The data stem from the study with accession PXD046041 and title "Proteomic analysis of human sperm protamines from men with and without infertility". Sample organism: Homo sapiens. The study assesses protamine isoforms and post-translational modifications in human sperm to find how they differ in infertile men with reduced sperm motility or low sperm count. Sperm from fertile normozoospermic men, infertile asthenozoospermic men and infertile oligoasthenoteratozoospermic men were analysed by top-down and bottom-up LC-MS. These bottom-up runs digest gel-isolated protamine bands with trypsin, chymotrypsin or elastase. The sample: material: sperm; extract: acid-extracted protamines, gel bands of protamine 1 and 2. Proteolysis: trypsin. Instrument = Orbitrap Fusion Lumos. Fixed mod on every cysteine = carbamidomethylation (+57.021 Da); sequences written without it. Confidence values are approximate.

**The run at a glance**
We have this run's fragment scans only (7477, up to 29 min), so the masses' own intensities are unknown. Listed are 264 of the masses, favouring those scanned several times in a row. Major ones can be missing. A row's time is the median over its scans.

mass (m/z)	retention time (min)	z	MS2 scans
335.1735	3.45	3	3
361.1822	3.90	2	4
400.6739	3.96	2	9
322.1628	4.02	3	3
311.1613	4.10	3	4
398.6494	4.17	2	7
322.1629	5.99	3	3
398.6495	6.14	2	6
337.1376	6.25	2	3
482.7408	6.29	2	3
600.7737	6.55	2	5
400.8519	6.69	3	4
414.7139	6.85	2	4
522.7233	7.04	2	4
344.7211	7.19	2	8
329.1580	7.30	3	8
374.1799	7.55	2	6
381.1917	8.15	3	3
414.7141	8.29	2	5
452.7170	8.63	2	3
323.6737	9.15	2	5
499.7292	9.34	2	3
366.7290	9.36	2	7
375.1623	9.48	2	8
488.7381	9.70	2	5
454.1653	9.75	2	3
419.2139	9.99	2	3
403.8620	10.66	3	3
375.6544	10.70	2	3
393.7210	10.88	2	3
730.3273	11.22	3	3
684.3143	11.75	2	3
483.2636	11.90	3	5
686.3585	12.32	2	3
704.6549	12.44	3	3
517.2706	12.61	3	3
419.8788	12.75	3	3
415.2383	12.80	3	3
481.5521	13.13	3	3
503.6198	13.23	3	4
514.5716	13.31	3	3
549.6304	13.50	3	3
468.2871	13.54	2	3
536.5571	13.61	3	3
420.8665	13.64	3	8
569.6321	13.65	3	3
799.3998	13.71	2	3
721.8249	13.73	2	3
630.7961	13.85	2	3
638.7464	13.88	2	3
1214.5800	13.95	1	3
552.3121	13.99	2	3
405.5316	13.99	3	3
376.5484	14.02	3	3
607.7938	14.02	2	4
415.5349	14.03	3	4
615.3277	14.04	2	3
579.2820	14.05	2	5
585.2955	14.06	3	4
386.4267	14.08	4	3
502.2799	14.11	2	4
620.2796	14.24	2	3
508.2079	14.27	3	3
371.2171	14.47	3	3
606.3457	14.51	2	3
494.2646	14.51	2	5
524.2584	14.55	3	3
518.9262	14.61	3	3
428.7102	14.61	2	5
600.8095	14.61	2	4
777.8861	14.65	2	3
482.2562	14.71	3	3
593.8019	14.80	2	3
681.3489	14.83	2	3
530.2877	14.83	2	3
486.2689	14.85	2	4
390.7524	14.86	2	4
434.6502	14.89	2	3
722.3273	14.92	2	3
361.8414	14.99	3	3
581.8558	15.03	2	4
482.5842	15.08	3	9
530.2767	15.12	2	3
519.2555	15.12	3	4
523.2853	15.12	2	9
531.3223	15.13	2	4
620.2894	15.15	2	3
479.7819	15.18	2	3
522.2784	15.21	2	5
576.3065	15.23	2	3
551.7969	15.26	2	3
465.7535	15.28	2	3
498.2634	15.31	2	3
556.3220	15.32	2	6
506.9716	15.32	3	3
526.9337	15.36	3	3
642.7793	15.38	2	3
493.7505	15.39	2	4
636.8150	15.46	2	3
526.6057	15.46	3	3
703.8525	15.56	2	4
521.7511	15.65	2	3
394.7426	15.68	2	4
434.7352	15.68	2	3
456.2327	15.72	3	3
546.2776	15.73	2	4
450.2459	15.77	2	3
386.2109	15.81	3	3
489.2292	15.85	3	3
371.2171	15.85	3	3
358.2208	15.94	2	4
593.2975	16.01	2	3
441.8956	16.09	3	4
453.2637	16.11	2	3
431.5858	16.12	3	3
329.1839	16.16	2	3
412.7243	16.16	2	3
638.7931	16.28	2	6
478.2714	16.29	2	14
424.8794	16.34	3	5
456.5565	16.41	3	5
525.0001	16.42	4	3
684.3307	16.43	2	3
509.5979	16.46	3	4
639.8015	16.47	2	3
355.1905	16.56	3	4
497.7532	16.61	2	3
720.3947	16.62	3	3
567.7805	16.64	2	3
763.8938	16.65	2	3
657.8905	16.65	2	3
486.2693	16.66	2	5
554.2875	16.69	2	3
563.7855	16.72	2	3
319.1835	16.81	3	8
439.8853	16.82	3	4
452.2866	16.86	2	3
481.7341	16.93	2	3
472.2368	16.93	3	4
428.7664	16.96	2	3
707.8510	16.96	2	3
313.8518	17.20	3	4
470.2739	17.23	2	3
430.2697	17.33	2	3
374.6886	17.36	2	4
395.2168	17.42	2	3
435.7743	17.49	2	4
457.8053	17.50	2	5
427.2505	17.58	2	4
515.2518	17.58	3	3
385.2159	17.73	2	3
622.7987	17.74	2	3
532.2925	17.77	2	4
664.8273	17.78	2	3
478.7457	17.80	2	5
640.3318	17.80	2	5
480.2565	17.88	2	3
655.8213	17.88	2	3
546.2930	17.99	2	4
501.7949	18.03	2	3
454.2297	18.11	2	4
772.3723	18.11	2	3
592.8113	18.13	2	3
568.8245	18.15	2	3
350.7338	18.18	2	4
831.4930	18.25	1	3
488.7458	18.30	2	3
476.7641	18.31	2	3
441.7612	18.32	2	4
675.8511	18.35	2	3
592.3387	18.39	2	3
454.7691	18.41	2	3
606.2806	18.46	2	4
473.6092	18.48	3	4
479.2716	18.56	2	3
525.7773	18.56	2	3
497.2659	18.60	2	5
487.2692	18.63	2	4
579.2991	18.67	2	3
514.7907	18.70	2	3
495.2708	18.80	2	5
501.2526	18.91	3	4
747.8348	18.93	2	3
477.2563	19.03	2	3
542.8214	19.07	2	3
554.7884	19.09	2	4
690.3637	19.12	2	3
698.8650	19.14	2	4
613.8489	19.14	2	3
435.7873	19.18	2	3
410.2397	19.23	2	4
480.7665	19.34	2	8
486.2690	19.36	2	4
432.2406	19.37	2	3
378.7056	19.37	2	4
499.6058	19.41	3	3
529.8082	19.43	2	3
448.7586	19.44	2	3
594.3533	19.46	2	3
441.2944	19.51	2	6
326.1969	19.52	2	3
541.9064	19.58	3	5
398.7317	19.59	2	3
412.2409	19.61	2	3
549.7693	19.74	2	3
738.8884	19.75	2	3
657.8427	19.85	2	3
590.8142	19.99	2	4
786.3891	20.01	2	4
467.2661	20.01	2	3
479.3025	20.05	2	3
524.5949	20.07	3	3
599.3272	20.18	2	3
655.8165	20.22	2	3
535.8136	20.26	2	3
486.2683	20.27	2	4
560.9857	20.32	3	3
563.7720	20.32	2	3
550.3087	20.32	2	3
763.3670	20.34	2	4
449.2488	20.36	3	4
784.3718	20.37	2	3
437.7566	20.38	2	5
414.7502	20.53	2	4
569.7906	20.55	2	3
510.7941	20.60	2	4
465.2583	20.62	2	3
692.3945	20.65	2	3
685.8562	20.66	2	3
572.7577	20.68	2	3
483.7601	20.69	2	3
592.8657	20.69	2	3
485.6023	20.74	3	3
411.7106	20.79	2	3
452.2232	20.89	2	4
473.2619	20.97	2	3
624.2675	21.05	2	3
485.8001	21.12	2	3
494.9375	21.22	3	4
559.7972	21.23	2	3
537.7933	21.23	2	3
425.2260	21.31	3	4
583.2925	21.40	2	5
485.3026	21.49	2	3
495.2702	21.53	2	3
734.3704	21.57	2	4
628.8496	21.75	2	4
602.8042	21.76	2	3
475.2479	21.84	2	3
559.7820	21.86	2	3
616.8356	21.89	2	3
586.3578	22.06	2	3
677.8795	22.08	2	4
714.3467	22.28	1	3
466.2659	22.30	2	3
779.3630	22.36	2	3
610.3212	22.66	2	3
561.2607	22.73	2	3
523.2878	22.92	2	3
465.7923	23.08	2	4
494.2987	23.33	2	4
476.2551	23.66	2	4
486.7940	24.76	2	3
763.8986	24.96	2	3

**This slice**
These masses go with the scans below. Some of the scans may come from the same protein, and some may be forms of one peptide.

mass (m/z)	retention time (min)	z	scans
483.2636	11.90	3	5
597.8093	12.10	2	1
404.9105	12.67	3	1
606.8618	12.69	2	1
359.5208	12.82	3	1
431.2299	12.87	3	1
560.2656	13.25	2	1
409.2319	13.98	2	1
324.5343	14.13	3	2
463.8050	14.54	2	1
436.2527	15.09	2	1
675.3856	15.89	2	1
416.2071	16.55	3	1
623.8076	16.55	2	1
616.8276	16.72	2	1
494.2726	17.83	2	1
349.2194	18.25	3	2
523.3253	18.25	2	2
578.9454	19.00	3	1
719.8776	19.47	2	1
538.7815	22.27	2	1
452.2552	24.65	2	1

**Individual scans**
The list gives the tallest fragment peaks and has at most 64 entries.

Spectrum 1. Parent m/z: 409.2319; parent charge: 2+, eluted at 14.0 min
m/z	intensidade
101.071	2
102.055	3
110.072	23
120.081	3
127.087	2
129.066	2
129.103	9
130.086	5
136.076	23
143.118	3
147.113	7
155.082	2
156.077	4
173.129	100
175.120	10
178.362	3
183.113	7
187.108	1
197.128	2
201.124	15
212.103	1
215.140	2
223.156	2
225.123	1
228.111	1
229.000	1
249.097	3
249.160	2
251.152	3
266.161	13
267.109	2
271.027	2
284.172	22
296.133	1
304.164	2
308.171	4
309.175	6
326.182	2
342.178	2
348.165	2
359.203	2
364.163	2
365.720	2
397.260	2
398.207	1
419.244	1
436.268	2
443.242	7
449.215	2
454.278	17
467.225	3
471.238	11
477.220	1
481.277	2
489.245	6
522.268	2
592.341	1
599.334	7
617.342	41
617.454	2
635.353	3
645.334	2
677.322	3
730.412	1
Top hit: SLYGIHK - 0.99
Protein: Prostatic acid phosphatase (ACP3, P15309)
Explained peaks:
  147.113 y1
  284.172 y2
  397.260 y3
  454.278 y4
  617.342 y5
  309.175 y5²⁺
  365.720 y6²⁺
  201.124 b2
  129.103 y1-H2O
  130.086 y1-NH3
  266.161 y2-H2O
  436.268 y4-H2O
  183.113 b2-H2O
  173.129 a2
  223.156 int(IH-CO)
  251.152 int(IH)
  308.171 int(GIH)
  471.238 int(YGIH)
  110.072 H immonium
  136.076 Y immonium

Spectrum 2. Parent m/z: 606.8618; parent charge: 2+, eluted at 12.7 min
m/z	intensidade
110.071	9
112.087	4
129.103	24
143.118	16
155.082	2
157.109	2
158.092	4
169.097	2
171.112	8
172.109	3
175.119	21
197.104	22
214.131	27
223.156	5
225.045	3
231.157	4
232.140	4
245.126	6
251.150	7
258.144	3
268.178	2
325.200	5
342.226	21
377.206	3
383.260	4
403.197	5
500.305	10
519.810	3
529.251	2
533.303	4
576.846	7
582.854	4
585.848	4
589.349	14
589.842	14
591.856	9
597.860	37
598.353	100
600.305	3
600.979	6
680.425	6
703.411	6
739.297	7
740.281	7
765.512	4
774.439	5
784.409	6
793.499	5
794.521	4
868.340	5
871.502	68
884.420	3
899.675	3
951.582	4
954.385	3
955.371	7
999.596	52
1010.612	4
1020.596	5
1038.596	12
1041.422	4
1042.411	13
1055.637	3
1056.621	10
Top hit: GRKPAGLISASR - 0.99
Protein: Histone H1t (H1-6, P22492)
Explained peaks:
  175.119 y1
  533.303 y5
  703.411 y7
  774.439 y8
  871.502 y9
  999.596 y10
  500.305 y10²⁺
  214.131 b2
  342.226 b3
  680.425 b7
  793.499 b8
  951.582 b10
  1038.596 b11
  519.810 b11²⁺
  157.109 y1-H2O
  158.092 y1-NH3
  245.126 y2-NH3
  403.197 y4-NH3
  197.104 b2-NH3
  325.200 b3-NH3
  1020.596 b11-H2O
  765.512 a8
  1010.612 a11
  597.860 precursor-H2O²⁺
  598.353 precursor-NH3²⁺
  143.118 int(GL-CO)
  169.097 int(PA)
  171.112 int(GL)
  112.087 R-NH3 immonium

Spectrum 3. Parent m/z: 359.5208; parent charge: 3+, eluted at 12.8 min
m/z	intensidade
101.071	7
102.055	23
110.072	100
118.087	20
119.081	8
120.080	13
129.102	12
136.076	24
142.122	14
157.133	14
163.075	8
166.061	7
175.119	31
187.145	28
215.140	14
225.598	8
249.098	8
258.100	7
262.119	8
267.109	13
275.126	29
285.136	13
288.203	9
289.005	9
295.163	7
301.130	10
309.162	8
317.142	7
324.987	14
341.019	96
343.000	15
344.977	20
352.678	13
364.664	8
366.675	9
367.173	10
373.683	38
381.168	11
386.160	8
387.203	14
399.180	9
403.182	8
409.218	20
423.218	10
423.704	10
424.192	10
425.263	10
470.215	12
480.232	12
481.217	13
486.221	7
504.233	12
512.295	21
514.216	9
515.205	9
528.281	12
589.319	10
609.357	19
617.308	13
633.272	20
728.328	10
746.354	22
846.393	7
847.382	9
Top hit: LTQHHEVNV - 0.95
Protein: Histone H1t (H1-6, P22492)
Explained peaks:
  118.087 y1
  215.140 b2
  617.308 b5
  309.162 b5²⁺
  746.354 b6
  373.683 b6²⁺
  423.218 b7²⁺
  480.232 b8²⁺
  187.145 a2
  589.319 a5
  367.173 int(TQH)
  403.182 int(QHH)
  504.233 int(TQHH)
  101.071 Q immonium
  102.055 E immonium
  110.072 H immonium

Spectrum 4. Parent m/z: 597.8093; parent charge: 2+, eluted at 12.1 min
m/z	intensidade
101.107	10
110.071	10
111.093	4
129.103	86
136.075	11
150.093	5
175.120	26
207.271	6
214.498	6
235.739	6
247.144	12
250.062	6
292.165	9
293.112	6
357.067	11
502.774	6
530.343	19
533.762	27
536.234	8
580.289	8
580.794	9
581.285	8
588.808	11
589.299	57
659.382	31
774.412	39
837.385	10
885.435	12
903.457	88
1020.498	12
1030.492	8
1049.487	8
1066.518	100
Top hit: KYEDEINKR - 0.99
Protein: Keratin, type II cytoskeletal 1 (KRT1, P04264) (or a close relative), a common contaminant
Explained peaks:
  175.120 y1
  530.343 y4
  659.382 y5
  774.412 y6
  903.457 y7
  1066.518 y8
  533.762 y8²⁺
  292.165 b2
  536.234 b4
  1020.498 b8
  885.435 y7-H2O
  1049.487 y8-NH3
  101.107 a1
  588.808 precursor-H2O²⁺
  589.299 precursor-NH3²⁺
  293.112 int(YE)
  136.075 Y immonium

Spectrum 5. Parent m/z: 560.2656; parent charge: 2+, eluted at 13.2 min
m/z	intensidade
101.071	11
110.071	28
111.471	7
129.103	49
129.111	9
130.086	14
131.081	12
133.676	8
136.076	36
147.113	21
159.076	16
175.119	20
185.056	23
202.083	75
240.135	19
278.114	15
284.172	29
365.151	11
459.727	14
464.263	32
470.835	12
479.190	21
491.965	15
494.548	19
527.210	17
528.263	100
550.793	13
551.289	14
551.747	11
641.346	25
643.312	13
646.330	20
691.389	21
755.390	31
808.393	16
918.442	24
Top hit: SNYNLPM[Oxidation]HK - 0.99
Protein: Large ribosomal subunit protein uL4 (RPL4, P36578)
Explained peaks:
  147.113 y1
  284.172 y2
  528.263 y4
  641.346 y5
  755.390 y6
  918.442 y7
  459.727 y7²⁺
  202.083 b2
  365.151 b3
  479.190 b4
  129.103 y1-H2O
  130.086 y1-NH3
  464.263 y4-CH4SO
  691.389 y6-CH4SO
  185.056 b2-NH3
  551.747 precursor-NH3²⁺
  278.114 int(NY)
  110.071 H immonium
  136.076 Y immonium

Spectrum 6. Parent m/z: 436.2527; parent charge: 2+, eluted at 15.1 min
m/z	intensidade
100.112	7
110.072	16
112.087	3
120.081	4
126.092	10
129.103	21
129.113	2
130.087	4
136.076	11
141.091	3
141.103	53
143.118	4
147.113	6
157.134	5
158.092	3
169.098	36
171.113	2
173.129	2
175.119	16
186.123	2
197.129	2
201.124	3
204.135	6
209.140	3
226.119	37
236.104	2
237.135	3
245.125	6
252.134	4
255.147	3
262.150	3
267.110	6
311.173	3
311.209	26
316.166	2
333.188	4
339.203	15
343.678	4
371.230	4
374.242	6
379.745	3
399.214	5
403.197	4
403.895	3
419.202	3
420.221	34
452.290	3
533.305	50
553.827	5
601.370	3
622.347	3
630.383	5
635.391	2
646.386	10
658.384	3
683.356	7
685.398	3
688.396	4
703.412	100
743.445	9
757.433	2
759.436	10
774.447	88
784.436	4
Against scan 2, this peptide measures about 341.22 Da lighter. Recurring here: scan 2's y1, y5, y7 and y8. Moved by the same mass: that scan's b7 to 339.203 (b4 here), b8 to 452.290 (b5 here).
Top hit: PAGLISASR - 0.99
Protein: Histone H1t (H1-6, P22492)
Explained peaks:
  175.119 y1
  262.150 y2
  333.188 y3
  420.221 y4
  533.305 y5
  646.386 y6
  703.412 y7
  774.447 y8
  169.098 b2
  226.119 b3
  339.203 b4
  452.290 b5
  158.092 y1-NH3
  245.125 y2-NH3
  316.166 y3-NH3
  403.197 y4-NH3
  685.398 y7-H2O
  141.103 a2
  311.209 a4
  143.118 int(GL-CO)
  171.113 int(GL)
  173.129 int(IS-CO)
  201.124 int(IS)
  371.230 int(GLIS)
  112.087 R-NH3 immonium
  129.113 R immonium

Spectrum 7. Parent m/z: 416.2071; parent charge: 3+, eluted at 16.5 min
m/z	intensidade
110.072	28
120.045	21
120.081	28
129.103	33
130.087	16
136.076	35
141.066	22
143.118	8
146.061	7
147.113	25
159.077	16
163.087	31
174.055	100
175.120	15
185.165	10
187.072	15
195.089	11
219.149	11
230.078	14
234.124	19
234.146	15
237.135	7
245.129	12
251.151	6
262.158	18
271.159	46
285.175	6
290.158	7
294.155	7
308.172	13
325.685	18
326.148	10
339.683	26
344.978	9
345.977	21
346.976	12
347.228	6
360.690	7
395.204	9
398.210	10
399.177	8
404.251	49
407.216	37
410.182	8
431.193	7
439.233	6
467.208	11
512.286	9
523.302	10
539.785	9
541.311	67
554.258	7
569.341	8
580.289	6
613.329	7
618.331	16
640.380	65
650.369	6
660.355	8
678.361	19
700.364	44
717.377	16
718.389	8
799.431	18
Top hit: ADNFVSTHLDK - 0.99
Protein: Biorientation of chromosomes in cell division protein 1-like 2 (BOD1L2, Q8IYS8)
Explained peaks:
  147.113 y1
  512.286 y4
  613.329 y5
  700.364 y6
  799.431 y7
  187.072 b2
  129.103 y1-H2O
  130.087 y1-NH3
  159.077 a2
  110.072 H immonium
  120.081 F immonium

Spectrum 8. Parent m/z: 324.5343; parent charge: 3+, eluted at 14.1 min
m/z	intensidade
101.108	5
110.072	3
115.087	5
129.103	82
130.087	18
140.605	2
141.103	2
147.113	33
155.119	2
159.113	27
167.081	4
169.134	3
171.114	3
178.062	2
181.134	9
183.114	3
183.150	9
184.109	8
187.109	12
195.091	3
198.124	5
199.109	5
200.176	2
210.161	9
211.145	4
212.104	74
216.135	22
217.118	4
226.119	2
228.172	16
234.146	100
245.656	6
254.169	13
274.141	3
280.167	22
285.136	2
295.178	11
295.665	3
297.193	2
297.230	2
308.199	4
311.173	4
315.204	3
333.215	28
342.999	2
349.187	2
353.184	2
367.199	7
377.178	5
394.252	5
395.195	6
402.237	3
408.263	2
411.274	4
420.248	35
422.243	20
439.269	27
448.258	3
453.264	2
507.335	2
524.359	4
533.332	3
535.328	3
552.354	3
Top hit: KVPNLSVSK - 0.99
Protein: Histone H1t (H1-6, P22492)
Explained peaks:
  147.113 y1
  234.146 y2
  333.215 y3
  420.248 y4
  533.332 y5
  228.172 b2
  439.269 b4
  552.354 b5
  129.103 y1-H2O
  130.087 y1-NH3
  216.135 y2-H2O
  217.118 y2-NH3
  315.204 y3-H2O
  402.237 y4-H2O
  210.161 b2-H2O
  211.145 b2-NH3
  308.199 b3-NH3
  535.328 b5-NH3
  101.108 a1
  200.176 a2
  297.230 a3
  411.274 a4
  524.359 a5
  159.113 int(SV-CO)
  184.109 int(PN-CO)
  187.109 int(SV)
  212.104 int(PN)
  274.141 int(SVS)
  311.173 int(VPN)

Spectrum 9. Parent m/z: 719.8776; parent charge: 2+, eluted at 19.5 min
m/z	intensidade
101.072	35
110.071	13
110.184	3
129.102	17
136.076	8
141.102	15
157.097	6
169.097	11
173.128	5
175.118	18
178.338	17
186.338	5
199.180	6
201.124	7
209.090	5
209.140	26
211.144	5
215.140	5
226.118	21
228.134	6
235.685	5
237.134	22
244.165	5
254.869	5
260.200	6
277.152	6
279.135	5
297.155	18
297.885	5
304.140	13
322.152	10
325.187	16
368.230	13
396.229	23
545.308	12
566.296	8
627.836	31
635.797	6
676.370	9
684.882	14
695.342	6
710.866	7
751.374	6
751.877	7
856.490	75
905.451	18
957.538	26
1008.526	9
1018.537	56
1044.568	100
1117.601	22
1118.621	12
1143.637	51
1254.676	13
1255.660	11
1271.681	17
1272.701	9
Top hit: SPHVLCVTQ[Deamidated]QLR - 0.50; SPHVLCVTQQ[Deamidated]LR - 0.45
Same sequence; the site is what is uncertain.
Protein: Zona pellucida-binding protein 1 (ZPBP, Q9BS86)
Explained peaks (first sequence):
  175.118 y1
  545.308 y4
  905.451 y7
  1018.537 y8
  1117.601 y9
  1254.676 y10
  627.836 y10²⁺
  676.370 y11²⁺
  322.152 b3
  304.140 b3-H2O
  157.097 a2
  710.866 precursor-H2O²⁺
  101.072 Q immonium
  110.071 H immonium

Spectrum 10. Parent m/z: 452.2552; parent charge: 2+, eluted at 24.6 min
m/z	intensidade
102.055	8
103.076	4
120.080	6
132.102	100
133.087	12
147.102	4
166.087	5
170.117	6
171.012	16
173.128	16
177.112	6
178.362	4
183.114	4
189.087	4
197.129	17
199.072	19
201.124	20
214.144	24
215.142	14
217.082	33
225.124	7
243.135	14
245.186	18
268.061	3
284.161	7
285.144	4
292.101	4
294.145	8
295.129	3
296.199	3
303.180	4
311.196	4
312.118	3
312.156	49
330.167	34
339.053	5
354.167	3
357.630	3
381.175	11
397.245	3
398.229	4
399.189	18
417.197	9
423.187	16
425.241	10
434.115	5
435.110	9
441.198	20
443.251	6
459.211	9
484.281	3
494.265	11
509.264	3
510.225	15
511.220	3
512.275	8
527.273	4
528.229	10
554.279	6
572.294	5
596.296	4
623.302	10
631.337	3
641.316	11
Top hit: ELSELSLL - 0.99
Protein: Prostatic acid phosphatase (ACP3, P15309)
Explained peaks:
  132.102 y1
  245.186 y2
  243.135 b2
  330.167 b3
  459.211 b4
  572.294 b5
  225.124 b2-H2O
  312.156 b3-H2O
  441.198 b4-H2O
  554.279 b5-H2O
  641.316 b6-H2O
  102.055 a1
  215.142 a2
  443.251 precursor-H2O²⁺
  173.128 int(LS-CO)
  183.114 int(LS-H2O)
  189.087 int(SE-CO)
  199.072 int(SE-H2O)
  201.124 int(LS)
  217.082 int(SE)
  417.197 int(SELS)

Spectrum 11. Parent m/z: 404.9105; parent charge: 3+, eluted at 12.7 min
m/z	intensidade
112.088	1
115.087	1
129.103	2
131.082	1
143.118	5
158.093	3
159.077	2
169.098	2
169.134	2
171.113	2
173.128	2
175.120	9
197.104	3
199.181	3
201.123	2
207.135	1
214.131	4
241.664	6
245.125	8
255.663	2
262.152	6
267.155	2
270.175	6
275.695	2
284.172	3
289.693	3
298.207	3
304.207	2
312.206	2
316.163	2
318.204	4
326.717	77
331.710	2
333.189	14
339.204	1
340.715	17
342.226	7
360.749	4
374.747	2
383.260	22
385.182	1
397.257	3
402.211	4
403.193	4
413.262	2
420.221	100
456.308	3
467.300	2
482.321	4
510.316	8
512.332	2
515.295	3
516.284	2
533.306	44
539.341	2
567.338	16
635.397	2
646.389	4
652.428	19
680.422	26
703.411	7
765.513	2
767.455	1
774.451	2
The same neutral mass as scan 2, in a different charge state and at about the same time. Shared peaks include scan 2's b2, b3, b7, y1, y5, y7 and y8.
Top hit: GRKPAGLISASR - 0.99
Protein: Histone H1t (H1-6, P22492)
Explained peaks:
  175.120 y1
  262.152 y2
  333.189 y3
  420.221 y4
  533.306 y5
  267.155 y5²⁺
  646.389 y6
  703.411 y7
  774.451 y8
  214.131 b2
  342.226 b3
  510.316 b5
  255.663 b5²⁺
  567.338 b6
  284.172 b6²⁺
  680.422 b7
  340.715 b7²⁺
  397.257 b8²⁺
  158.093 y1-NH3
  245.125 y2-NH3
  316.163 y3-NH3
  402.211 y4-H2O
  403.193 y4-NH3
  515.295 y5-H2O
  516.284 y5-NH3
  197.104 b2-NH3
  331.710 b7-H2O²⁺
  482.321 a5
  539.341 a6
  652.428 a7
  131.082 int(SA-CO)
  143.118 int(GL-CO)
  159.077 int(SA)
  169.098 int(PA)
  171.113 int(GL)
  173.128 int(IS-CO)
  201.123 int(IS)
  339.204 int(PAGL)
  112.088 R-NH3 immonium

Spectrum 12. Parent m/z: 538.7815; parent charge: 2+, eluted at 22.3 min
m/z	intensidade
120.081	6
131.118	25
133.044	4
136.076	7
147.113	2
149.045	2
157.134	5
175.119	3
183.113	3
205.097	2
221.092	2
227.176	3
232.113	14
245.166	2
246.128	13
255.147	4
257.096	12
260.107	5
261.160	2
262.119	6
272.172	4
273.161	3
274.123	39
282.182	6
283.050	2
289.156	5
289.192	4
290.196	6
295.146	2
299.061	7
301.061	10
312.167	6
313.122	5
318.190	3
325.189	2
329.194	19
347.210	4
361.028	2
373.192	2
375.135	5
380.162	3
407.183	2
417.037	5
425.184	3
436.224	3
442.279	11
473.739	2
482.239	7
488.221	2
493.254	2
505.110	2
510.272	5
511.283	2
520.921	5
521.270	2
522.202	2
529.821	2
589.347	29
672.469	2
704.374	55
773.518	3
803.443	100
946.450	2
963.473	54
Top hit: ICVDFLGPR - 0.99
Protein: Sperm-associated antigen 11B (SPAG11B, Q08648)
Explained peaks:
  175.119 y1
  272.172 y2
  329.194 y3
  442.279 y4
  589.347 y5
  704.374 y6
  803.443 y7
  963.473 y8
  482.239 y8²⁺
  274.123 b2
  373.192 b3
  488.221 b4
  255.147 y2-NH3
  312.167 y3-NH3
  946.450 y8-NH3
  246.128 a2
  232.113 int(CV-CO)
  260.107 int(CV)
  261.160 int(FL)
  375.135 int(CVD)
  522.202 int(CVDF)
  120.081 F immonium
  133.044 C(cam) immonium

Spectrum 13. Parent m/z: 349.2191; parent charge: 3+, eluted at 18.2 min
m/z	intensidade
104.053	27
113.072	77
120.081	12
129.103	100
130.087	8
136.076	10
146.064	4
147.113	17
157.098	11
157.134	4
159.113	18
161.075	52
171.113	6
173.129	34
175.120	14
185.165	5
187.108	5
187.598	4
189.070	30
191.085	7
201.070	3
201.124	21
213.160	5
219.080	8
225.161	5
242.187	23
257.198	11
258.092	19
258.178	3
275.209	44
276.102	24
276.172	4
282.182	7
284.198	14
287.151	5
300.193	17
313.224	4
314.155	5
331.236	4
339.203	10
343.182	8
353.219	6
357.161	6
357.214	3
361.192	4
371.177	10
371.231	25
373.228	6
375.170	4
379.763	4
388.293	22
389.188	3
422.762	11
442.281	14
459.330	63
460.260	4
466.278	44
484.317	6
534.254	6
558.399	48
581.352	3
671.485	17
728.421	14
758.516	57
Top hit: VGMSLVALKK - 0.99
Protein: Histone H1t (H1-6, P22492)
Explained peaks:
  147.113 y1
  275.209 y2
  388.293 y3
  459.330 y4
  558.399 y5
  671.485 y6
  758.516 y7
  379.763 y7²⁺
  157.098 b2
  375.170 b4
  130.087 y1-NH3
  257.198 y2-H2O
  357.161 b4-H2O
  129.103 a2
  161.075 int(GM-CO)
  171.113 int(VA)
  173.129 int(SL-CO)
  185.165 int(LV-CO)
  189.070 int(GM)
  191.085 int(MS-CO)
  201.070 int(MS-H2O)
  201.124 int(SL)
  213.160 int(LV)
  219.080 int(MS)
  242.187 int(LK)
  258.092 int(GMS-H2O)
  276.102 int(GMS)
  282.182 int(SLV-H2O)
  284.198 int(LVA)
  300.193 int(SLV)
  313.224 int(ALK)
  371.231 int(SLVA)
  389.188 int(GMSL)
  104.053 M immonium

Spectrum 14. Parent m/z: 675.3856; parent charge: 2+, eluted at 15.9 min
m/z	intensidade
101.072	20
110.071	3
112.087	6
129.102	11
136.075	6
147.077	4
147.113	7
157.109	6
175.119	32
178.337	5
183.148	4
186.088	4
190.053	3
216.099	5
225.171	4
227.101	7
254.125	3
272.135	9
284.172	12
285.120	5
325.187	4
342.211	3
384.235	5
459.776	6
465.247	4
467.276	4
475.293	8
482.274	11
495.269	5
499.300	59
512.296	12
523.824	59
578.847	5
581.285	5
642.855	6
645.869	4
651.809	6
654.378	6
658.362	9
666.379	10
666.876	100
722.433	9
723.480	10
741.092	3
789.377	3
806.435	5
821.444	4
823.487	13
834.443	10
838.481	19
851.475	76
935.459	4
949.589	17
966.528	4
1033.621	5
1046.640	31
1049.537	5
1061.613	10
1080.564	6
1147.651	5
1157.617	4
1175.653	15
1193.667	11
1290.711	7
Top hit: RINQPIEPLNR - 0.99
Protein: Cilia- and flagella-associated protein 90 (CFAP90, A4QMS7)
Explained peaks:
  175.119 y1
  499.300 y4
  838.481 y7
  1193.667 y10
  384.235 b3
  512.296 b4
  722.433 b6
  851.475 b7
  1061.613 b9
  1175.653 b10
  157.109 y1-H2O
  272.135 y2-NH3
  482.274 y4-NH3
  495.269 b4-NH3
  834.443 b7-NH3
  1033.621 a9
  666.379 precursor-H2O²⁺
  666.876 precursor-NH3²⁺
  227.101 int(EP)
  325.187 int(PLN)
  101.072 Q immonium
  112.087 R-NH3 immonium

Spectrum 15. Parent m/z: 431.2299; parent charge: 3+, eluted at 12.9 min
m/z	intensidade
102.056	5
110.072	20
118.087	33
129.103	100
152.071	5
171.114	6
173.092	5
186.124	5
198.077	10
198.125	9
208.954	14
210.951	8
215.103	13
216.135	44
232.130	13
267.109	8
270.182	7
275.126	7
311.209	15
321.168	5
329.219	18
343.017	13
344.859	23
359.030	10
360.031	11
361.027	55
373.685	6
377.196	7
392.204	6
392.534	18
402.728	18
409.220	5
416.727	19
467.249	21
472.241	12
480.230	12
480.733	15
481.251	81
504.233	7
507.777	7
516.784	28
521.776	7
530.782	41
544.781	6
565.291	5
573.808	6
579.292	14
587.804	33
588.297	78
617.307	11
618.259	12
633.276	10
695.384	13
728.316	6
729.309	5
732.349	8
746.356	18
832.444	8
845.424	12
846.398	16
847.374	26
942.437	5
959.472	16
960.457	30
Against scan 3, this peptide measures about 215.13 Da heavier. The peaks in common include scan 3's y1. Shifted by that mass, divided by the ion's charge: that scan's b5 to 832.444 (b7 here), b5²⁺ to 416.727 (b7²⁺ here), b6²⁺ to 481.251 (b8²⁺ here), b7²⁺ to 530.782 (b9²⁺ here), b8²⁺ to 587.804 (b10²⁺ here).
Top hit: SKLTQHHEVNV - 0.99
Protein: Histone H1t (H1-6, P22492)
Explained peaks:
  118.087 y1
  232.130 y2
  216.135 b2
  329.219 b3
  695.384 b6
  832.444 b7
  416.727 b7²⁺
  481.251 b8²⁺
  530.782 b9²⁺
  587.804 b10²⁺
  215.103 y2-NH3
  579.292 y5-H2O
  198.125 b2-H2O
  311.209 b3-H2O
  472.241 b8-H2O²⁺
  521.776 b9-H2O²⁺
  504.233 int(TQHH)
  102.056 E immonium
  110.072 H immonium

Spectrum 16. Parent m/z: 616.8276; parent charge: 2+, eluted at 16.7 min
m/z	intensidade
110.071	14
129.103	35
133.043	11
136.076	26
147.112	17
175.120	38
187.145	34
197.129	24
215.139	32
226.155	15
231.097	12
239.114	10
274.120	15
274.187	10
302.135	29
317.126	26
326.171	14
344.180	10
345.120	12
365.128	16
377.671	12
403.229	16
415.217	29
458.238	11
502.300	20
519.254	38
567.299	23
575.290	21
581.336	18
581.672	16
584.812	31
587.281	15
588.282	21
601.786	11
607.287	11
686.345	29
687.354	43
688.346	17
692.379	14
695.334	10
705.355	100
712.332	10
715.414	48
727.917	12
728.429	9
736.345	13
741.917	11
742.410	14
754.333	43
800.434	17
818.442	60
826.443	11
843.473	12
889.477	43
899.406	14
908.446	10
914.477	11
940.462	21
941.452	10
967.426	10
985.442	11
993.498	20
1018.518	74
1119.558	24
Top hit: ITEALSVSQER - 0.99
Protein: Histone H1t (H1-6, P22492)
Explained peaks:
  175.120 y1
  519.254 y4
  705.355 y6
  818.442 y7
  889.477 y8
  1018.518 y9
  1119.558 y10
  215.139 b2
  344.180 b3
  415.217 b4
  800.434 y7-H2O
  197.129 b2-H2O
  326.171 b3-H2O
  187.145 a2
  231.097 int(TE)
  302.135 int(TEA)

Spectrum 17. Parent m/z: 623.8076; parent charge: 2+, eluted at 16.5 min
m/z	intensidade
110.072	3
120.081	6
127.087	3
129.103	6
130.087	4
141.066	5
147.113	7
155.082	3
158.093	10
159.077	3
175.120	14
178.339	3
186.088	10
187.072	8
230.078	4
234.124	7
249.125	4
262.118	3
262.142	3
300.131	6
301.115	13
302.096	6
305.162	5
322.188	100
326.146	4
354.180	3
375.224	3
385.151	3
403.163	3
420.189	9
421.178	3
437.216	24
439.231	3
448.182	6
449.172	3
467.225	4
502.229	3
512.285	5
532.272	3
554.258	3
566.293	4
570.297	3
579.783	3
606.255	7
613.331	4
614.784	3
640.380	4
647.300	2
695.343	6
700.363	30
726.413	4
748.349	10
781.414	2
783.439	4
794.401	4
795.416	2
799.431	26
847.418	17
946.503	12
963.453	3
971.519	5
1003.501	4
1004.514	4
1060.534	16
The same neutral mass as scan 7, in a different charge state and at about the same time. Recurring here: that scan's b2, y1, y4, y5, y6 and y7.
Top hit: ADNFVSTHLDK - 0.99
Protein: Biorientation of chromosomes in cell division protein 1-like 2 (BOD1L2, Q8IYS8)
Explained peaks:
  147.113 y1
  262.142 y2
  375.224 y3
  512.285 y4
  613.331 y5
  700.363 y6
  799.431 y7
  946.503 y8
  1060.534 y9
  187.072 b2
  301.115 b3
  448.182 b4
  129.103 y1-H2O
  130.087 y1-NH3
  781.414 y7-H2O
  579.783 y10-NH3²⁺
  159.077 a2
  420.189 a4
  326.146 int(STH)
  439.231 int(STHL)
  467.225 int(THLD)
  110.072 H immonium
  120.081 F immonium

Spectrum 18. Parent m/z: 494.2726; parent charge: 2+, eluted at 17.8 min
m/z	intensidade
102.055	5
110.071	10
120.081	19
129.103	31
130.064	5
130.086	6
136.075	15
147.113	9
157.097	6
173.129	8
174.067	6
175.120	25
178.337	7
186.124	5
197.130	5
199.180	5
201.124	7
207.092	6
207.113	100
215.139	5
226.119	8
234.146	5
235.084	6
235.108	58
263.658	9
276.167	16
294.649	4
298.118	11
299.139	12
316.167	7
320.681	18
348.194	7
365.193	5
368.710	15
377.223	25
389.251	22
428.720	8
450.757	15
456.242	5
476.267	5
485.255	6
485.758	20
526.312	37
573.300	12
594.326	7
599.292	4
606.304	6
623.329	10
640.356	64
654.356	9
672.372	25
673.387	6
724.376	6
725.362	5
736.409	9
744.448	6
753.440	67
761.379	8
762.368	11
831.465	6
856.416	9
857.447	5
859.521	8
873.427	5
Top hit: SFLNHLTR - 0.99
Protein: Uncharacterized protein C20orf144 (C20orf144, Q9BQM9)
Explained peaks:
  175.120 y1
  276.167 y2
  389.251 y3
  526.312 y4
  263.658 y4²⁺
  640.356 y5
  320.681 y5²⁺
  753.440 y6
  377.223 y6²⁺
  450.757 y7²⁺
  235.108 b2
  348.194 b3
  599.292 b5
  623.329 y5-NH3
  736.409 y6-NH3
  368.710 y6-NH3²⁺
  207.113 a2
  485.758 precursor-NH3²⁺
  197.130 int(LT-H2O)
  215.139 int(LT)
  365.193 int(LNH)
  110.071 H immonium
  120.081 F immonium

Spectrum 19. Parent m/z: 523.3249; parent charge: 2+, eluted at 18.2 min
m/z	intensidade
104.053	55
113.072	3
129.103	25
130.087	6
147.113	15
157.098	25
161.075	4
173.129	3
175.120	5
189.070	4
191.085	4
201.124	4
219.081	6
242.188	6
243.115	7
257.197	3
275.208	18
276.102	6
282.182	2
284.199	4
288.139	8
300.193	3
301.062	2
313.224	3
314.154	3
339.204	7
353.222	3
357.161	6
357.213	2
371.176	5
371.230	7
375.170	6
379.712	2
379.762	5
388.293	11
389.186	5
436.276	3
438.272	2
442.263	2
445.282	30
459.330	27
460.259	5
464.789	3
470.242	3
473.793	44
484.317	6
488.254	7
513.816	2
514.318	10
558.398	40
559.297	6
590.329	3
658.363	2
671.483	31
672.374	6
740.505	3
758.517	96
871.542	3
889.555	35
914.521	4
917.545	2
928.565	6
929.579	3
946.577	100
Same neutral mass as scan 13, in a different charge state and at about the same time. Shared peaks include that scan's y1, y2, y3, y4, y5, y6, y7 and y7²⁺.
Top hit: VGMSLVALKK - 0.99
Protein: Histone H1t (H1-6, P22492)
Explained peaks:
  147.113 y1
  275.208 y2
  388.293 y3
  459.330 y4
  558.398 y5
  671.483 y6
  758.517 y7
  379.762 y7²⁺
  889.555 y8
  445.282 y8²⁺
  946.577 y9
  473.793 y9²⁺
  157.098 b2
  288.139 b3
  375.170 b4
  488.254 b5
  658.363 b7
  130.087 y1-NH3
  257.197 y2-H2O
  740.505 y7-H2O
  871.542 y8-H2O
  436.276 y8-H2O²⁺
  928.565 y9-H2O
  464.789 y9-H2O²⁺
  357.161 b4-H2O
  470.242 b5-H2O
  129.103 a2
  460.259 a5
  514.318 precursor-H2O²⁺
  161.075 int(GM-CO)
  173.129 int(SL-CO)
  189.070 int(GM)
  191.085 int(MS-CO)
  201.124 int(SL)
  219.081 int(MS)
  242.188 int(LK)
  276.102 int(GMS)
  282.182 int(SLV-H2O)
  284.199 int(LVA)
  300.193 int(SLV)
  313.224 int(ALK)
  371.230 int(SLVA)
  389.186 int(GMSL)
  104.053 M immonium

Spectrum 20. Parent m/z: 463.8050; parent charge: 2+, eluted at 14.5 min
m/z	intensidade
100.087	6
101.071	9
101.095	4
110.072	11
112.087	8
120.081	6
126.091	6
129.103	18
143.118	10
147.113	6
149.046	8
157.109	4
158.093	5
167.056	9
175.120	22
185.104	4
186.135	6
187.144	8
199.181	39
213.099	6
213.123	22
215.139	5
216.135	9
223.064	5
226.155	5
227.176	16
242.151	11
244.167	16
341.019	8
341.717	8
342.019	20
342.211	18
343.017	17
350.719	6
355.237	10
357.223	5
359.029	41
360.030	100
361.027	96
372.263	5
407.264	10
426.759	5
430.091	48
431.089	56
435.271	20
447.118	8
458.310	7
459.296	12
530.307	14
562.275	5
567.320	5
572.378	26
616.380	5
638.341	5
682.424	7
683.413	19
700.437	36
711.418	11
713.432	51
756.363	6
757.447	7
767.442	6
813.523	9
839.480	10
Top hit: ILQLSKPK - 0.99
Protein: Sperm microtubule associated protein 2 (SPMAP2, Q9P2T0)
Explained peaks:
  147.113 y1
  244.167 y2
  372.263 y3
  459.296 y4
  572.378 y5
  700.437 y6
  350.719 y6²⁺
  813.523 y7
  407.264 y7²⁺
  227.176 b2
  355.237 b3
  129.103 y1-H2O
  226.155 y2-H2O
  682.424 y6-H2O
  683.413 y6-NH3
  341.717 y6-H2O²⁺
  342.211 y6-NH3²⁺
  199.181 a2
  101.071 Q immonium

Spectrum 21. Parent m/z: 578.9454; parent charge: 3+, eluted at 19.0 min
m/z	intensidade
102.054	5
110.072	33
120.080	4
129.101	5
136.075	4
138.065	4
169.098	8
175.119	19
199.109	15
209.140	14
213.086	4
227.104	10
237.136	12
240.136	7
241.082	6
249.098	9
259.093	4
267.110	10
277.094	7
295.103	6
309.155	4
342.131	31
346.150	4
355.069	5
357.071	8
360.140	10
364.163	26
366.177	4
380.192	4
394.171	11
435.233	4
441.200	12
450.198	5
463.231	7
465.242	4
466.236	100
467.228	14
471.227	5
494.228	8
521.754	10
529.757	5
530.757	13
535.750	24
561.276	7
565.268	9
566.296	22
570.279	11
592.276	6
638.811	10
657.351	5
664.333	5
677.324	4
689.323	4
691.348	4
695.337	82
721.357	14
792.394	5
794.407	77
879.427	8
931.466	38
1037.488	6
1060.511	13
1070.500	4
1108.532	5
Top hit: [Acetyl]-SETVPAASASAGVAAM[Oxidation]EK - 0.99
Protein: Histone H1t (H1-6, P22492)
Explained peaks:
  494.228 y4
  565.268 y5
  664.333 y6
  721.357 y7
  792.394 y8
  879.427 y9
  1037.488 y11
  1108.532 y12
  638.811 y14²⁺
  259.093 b2
  360.140 b3
  129.101 y1-H2O
  241.082 b2-H2O
  342.131 b3-H2O
  441.200 b4-H2O
  102.054 a1

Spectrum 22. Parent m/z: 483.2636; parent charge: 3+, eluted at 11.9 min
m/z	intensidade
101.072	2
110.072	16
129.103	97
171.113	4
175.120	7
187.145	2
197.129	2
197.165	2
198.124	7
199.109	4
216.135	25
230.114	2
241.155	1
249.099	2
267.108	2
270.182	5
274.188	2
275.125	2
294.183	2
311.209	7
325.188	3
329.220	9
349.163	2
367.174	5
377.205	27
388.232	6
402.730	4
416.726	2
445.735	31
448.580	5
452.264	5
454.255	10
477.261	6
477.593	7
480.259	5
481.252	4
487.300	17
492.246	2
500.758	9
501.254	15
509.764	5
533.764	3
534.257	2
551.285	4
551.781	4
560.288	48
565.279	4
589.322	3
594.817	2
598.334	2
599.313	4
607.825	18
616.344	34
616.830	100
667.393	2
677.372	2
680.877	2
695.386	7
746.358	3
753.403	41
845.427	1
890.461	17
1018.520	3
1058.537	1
Relative to scan 15, the neutral mass is about 156.10 Da heavier. The peaks in common include that scan's b2, b3, b6, b7²⁺ and b8²⁺. Moved by the same mass: scan 15's y1 to 274.188 (y2 here), y2 to 388.232 (y3 here).
Top hit: SKLTQHHEVNVR - 0.99
Protein: Histone H1t (H1-6, P22492)
Explained peaks:
  175.120 y1
  274.188 y2
  388.232 y3
  487.300 y4
  616.344 y5
  753.403 y6
  377.205 y6²⁺
  890.461 y7
  445.735 y7²⁺
  1018.520 y8
  509.764 y8²⁺
  560.288 y9²⁺
  616.830 y10²⁺
  680.877 y11²⁺
  454.255 y11³⁺
  216.135 b2
  329.220 b3
  695.386 b6
  416.726 b7²⁺
  481.252 b8²⁺
  598.334 y5-H2O
  599.313 y5-NH3
  500.758 y8-H2O²⁺
  501.254 y8-NH3²⁺
  551.285 y9-H2O²⁺
  607.825 y10-H2O²⁺
  198.124 b2-H2O
  199.109 b2-NH3
  311.209 b3-H2O
  677.372 b6-H2O
  667.393 a6
  477.261 precursor-H2O³⁺
  477.593 precursor-NH3³⁺
  230.114 int(TQ)
  249.099 int(HE-H2O)
  267.108 int(HE)
  275.125 int(HH)
  349.163 int(TQH-H2O)
  367.174 int(TQH)
  480.259 int(LTQH)
  101.072 Q immonium
  110.072 H immonium
  551.781 y9-H2O²⁺ M+1

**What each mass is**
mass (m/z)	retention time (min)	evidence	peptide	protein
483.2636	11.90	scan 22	SKLTQHHEVNVR	H1-6
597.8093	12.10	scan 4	KYEDEINKR	KRT1 (or a close relative), a contaminant
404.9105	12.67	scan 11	GRKPAGLISASR	H1-6
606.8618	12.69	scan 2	GRKPAGLISASR	H1-6
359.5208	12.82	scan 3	LTQHHEVNV	H1-6
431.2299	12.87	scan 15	SKLTQHHEVNV	H1-6
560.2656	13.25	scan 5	SNYNLPM[Oxidation]HK	RPL4
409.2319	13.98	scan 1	SLYGIHK	ACP3
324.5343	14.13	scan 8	KVPNLSVSK	H1-6
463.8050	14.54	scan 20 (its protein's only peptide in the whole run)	ILQLSKPK	SPMAP2 (rests on one peptide)
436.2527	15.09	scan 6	PAGLISASR	H1-6
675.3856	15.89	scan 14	RINQPIEPLNR	CFAP90
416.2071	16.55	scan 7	ADNFVSTHLDK	BOD1L2
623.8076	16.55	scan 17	ADNFVSTHLDK	BOD1L2
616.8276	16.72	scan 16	ITEALSVSQER	H1-6
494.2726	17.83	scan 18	SFLNHLTR	C20orf144
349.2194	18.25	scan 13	VGMSLVALKK	H1-6
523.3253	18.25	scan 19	VGMSLVALKK	H1-6
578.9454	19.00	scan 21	[Acetyl]-SETVPAASASAGVAAM[Oxidation]EK	H1-6
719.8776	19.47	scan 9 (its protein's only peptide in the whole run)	SPHVLCVTQ[Deamidated]QLR (site uncertain)	ZPBP (rests on one peptide)
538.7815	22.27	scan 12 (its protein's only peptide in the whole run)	ICVDFLGPR	SPAG11B (rests on one peptide)
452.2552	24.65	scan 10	ELSELSLL	ACP3

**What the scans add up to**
- Scans 1 and 10: 2 peptides of Prostatic acid phosphatase (ACP3, P15309). These scans cover residues 237-251 of its 386 residues.
- Scans 2, 3, 6, 8, 11, 13, 15, 16, 19, 21 and 22: 9 peptides of Histone H1t (H1-6, P22492). These scans cover residues 2-19, 26-46, 48-68 and 190-201 of its 207 residues.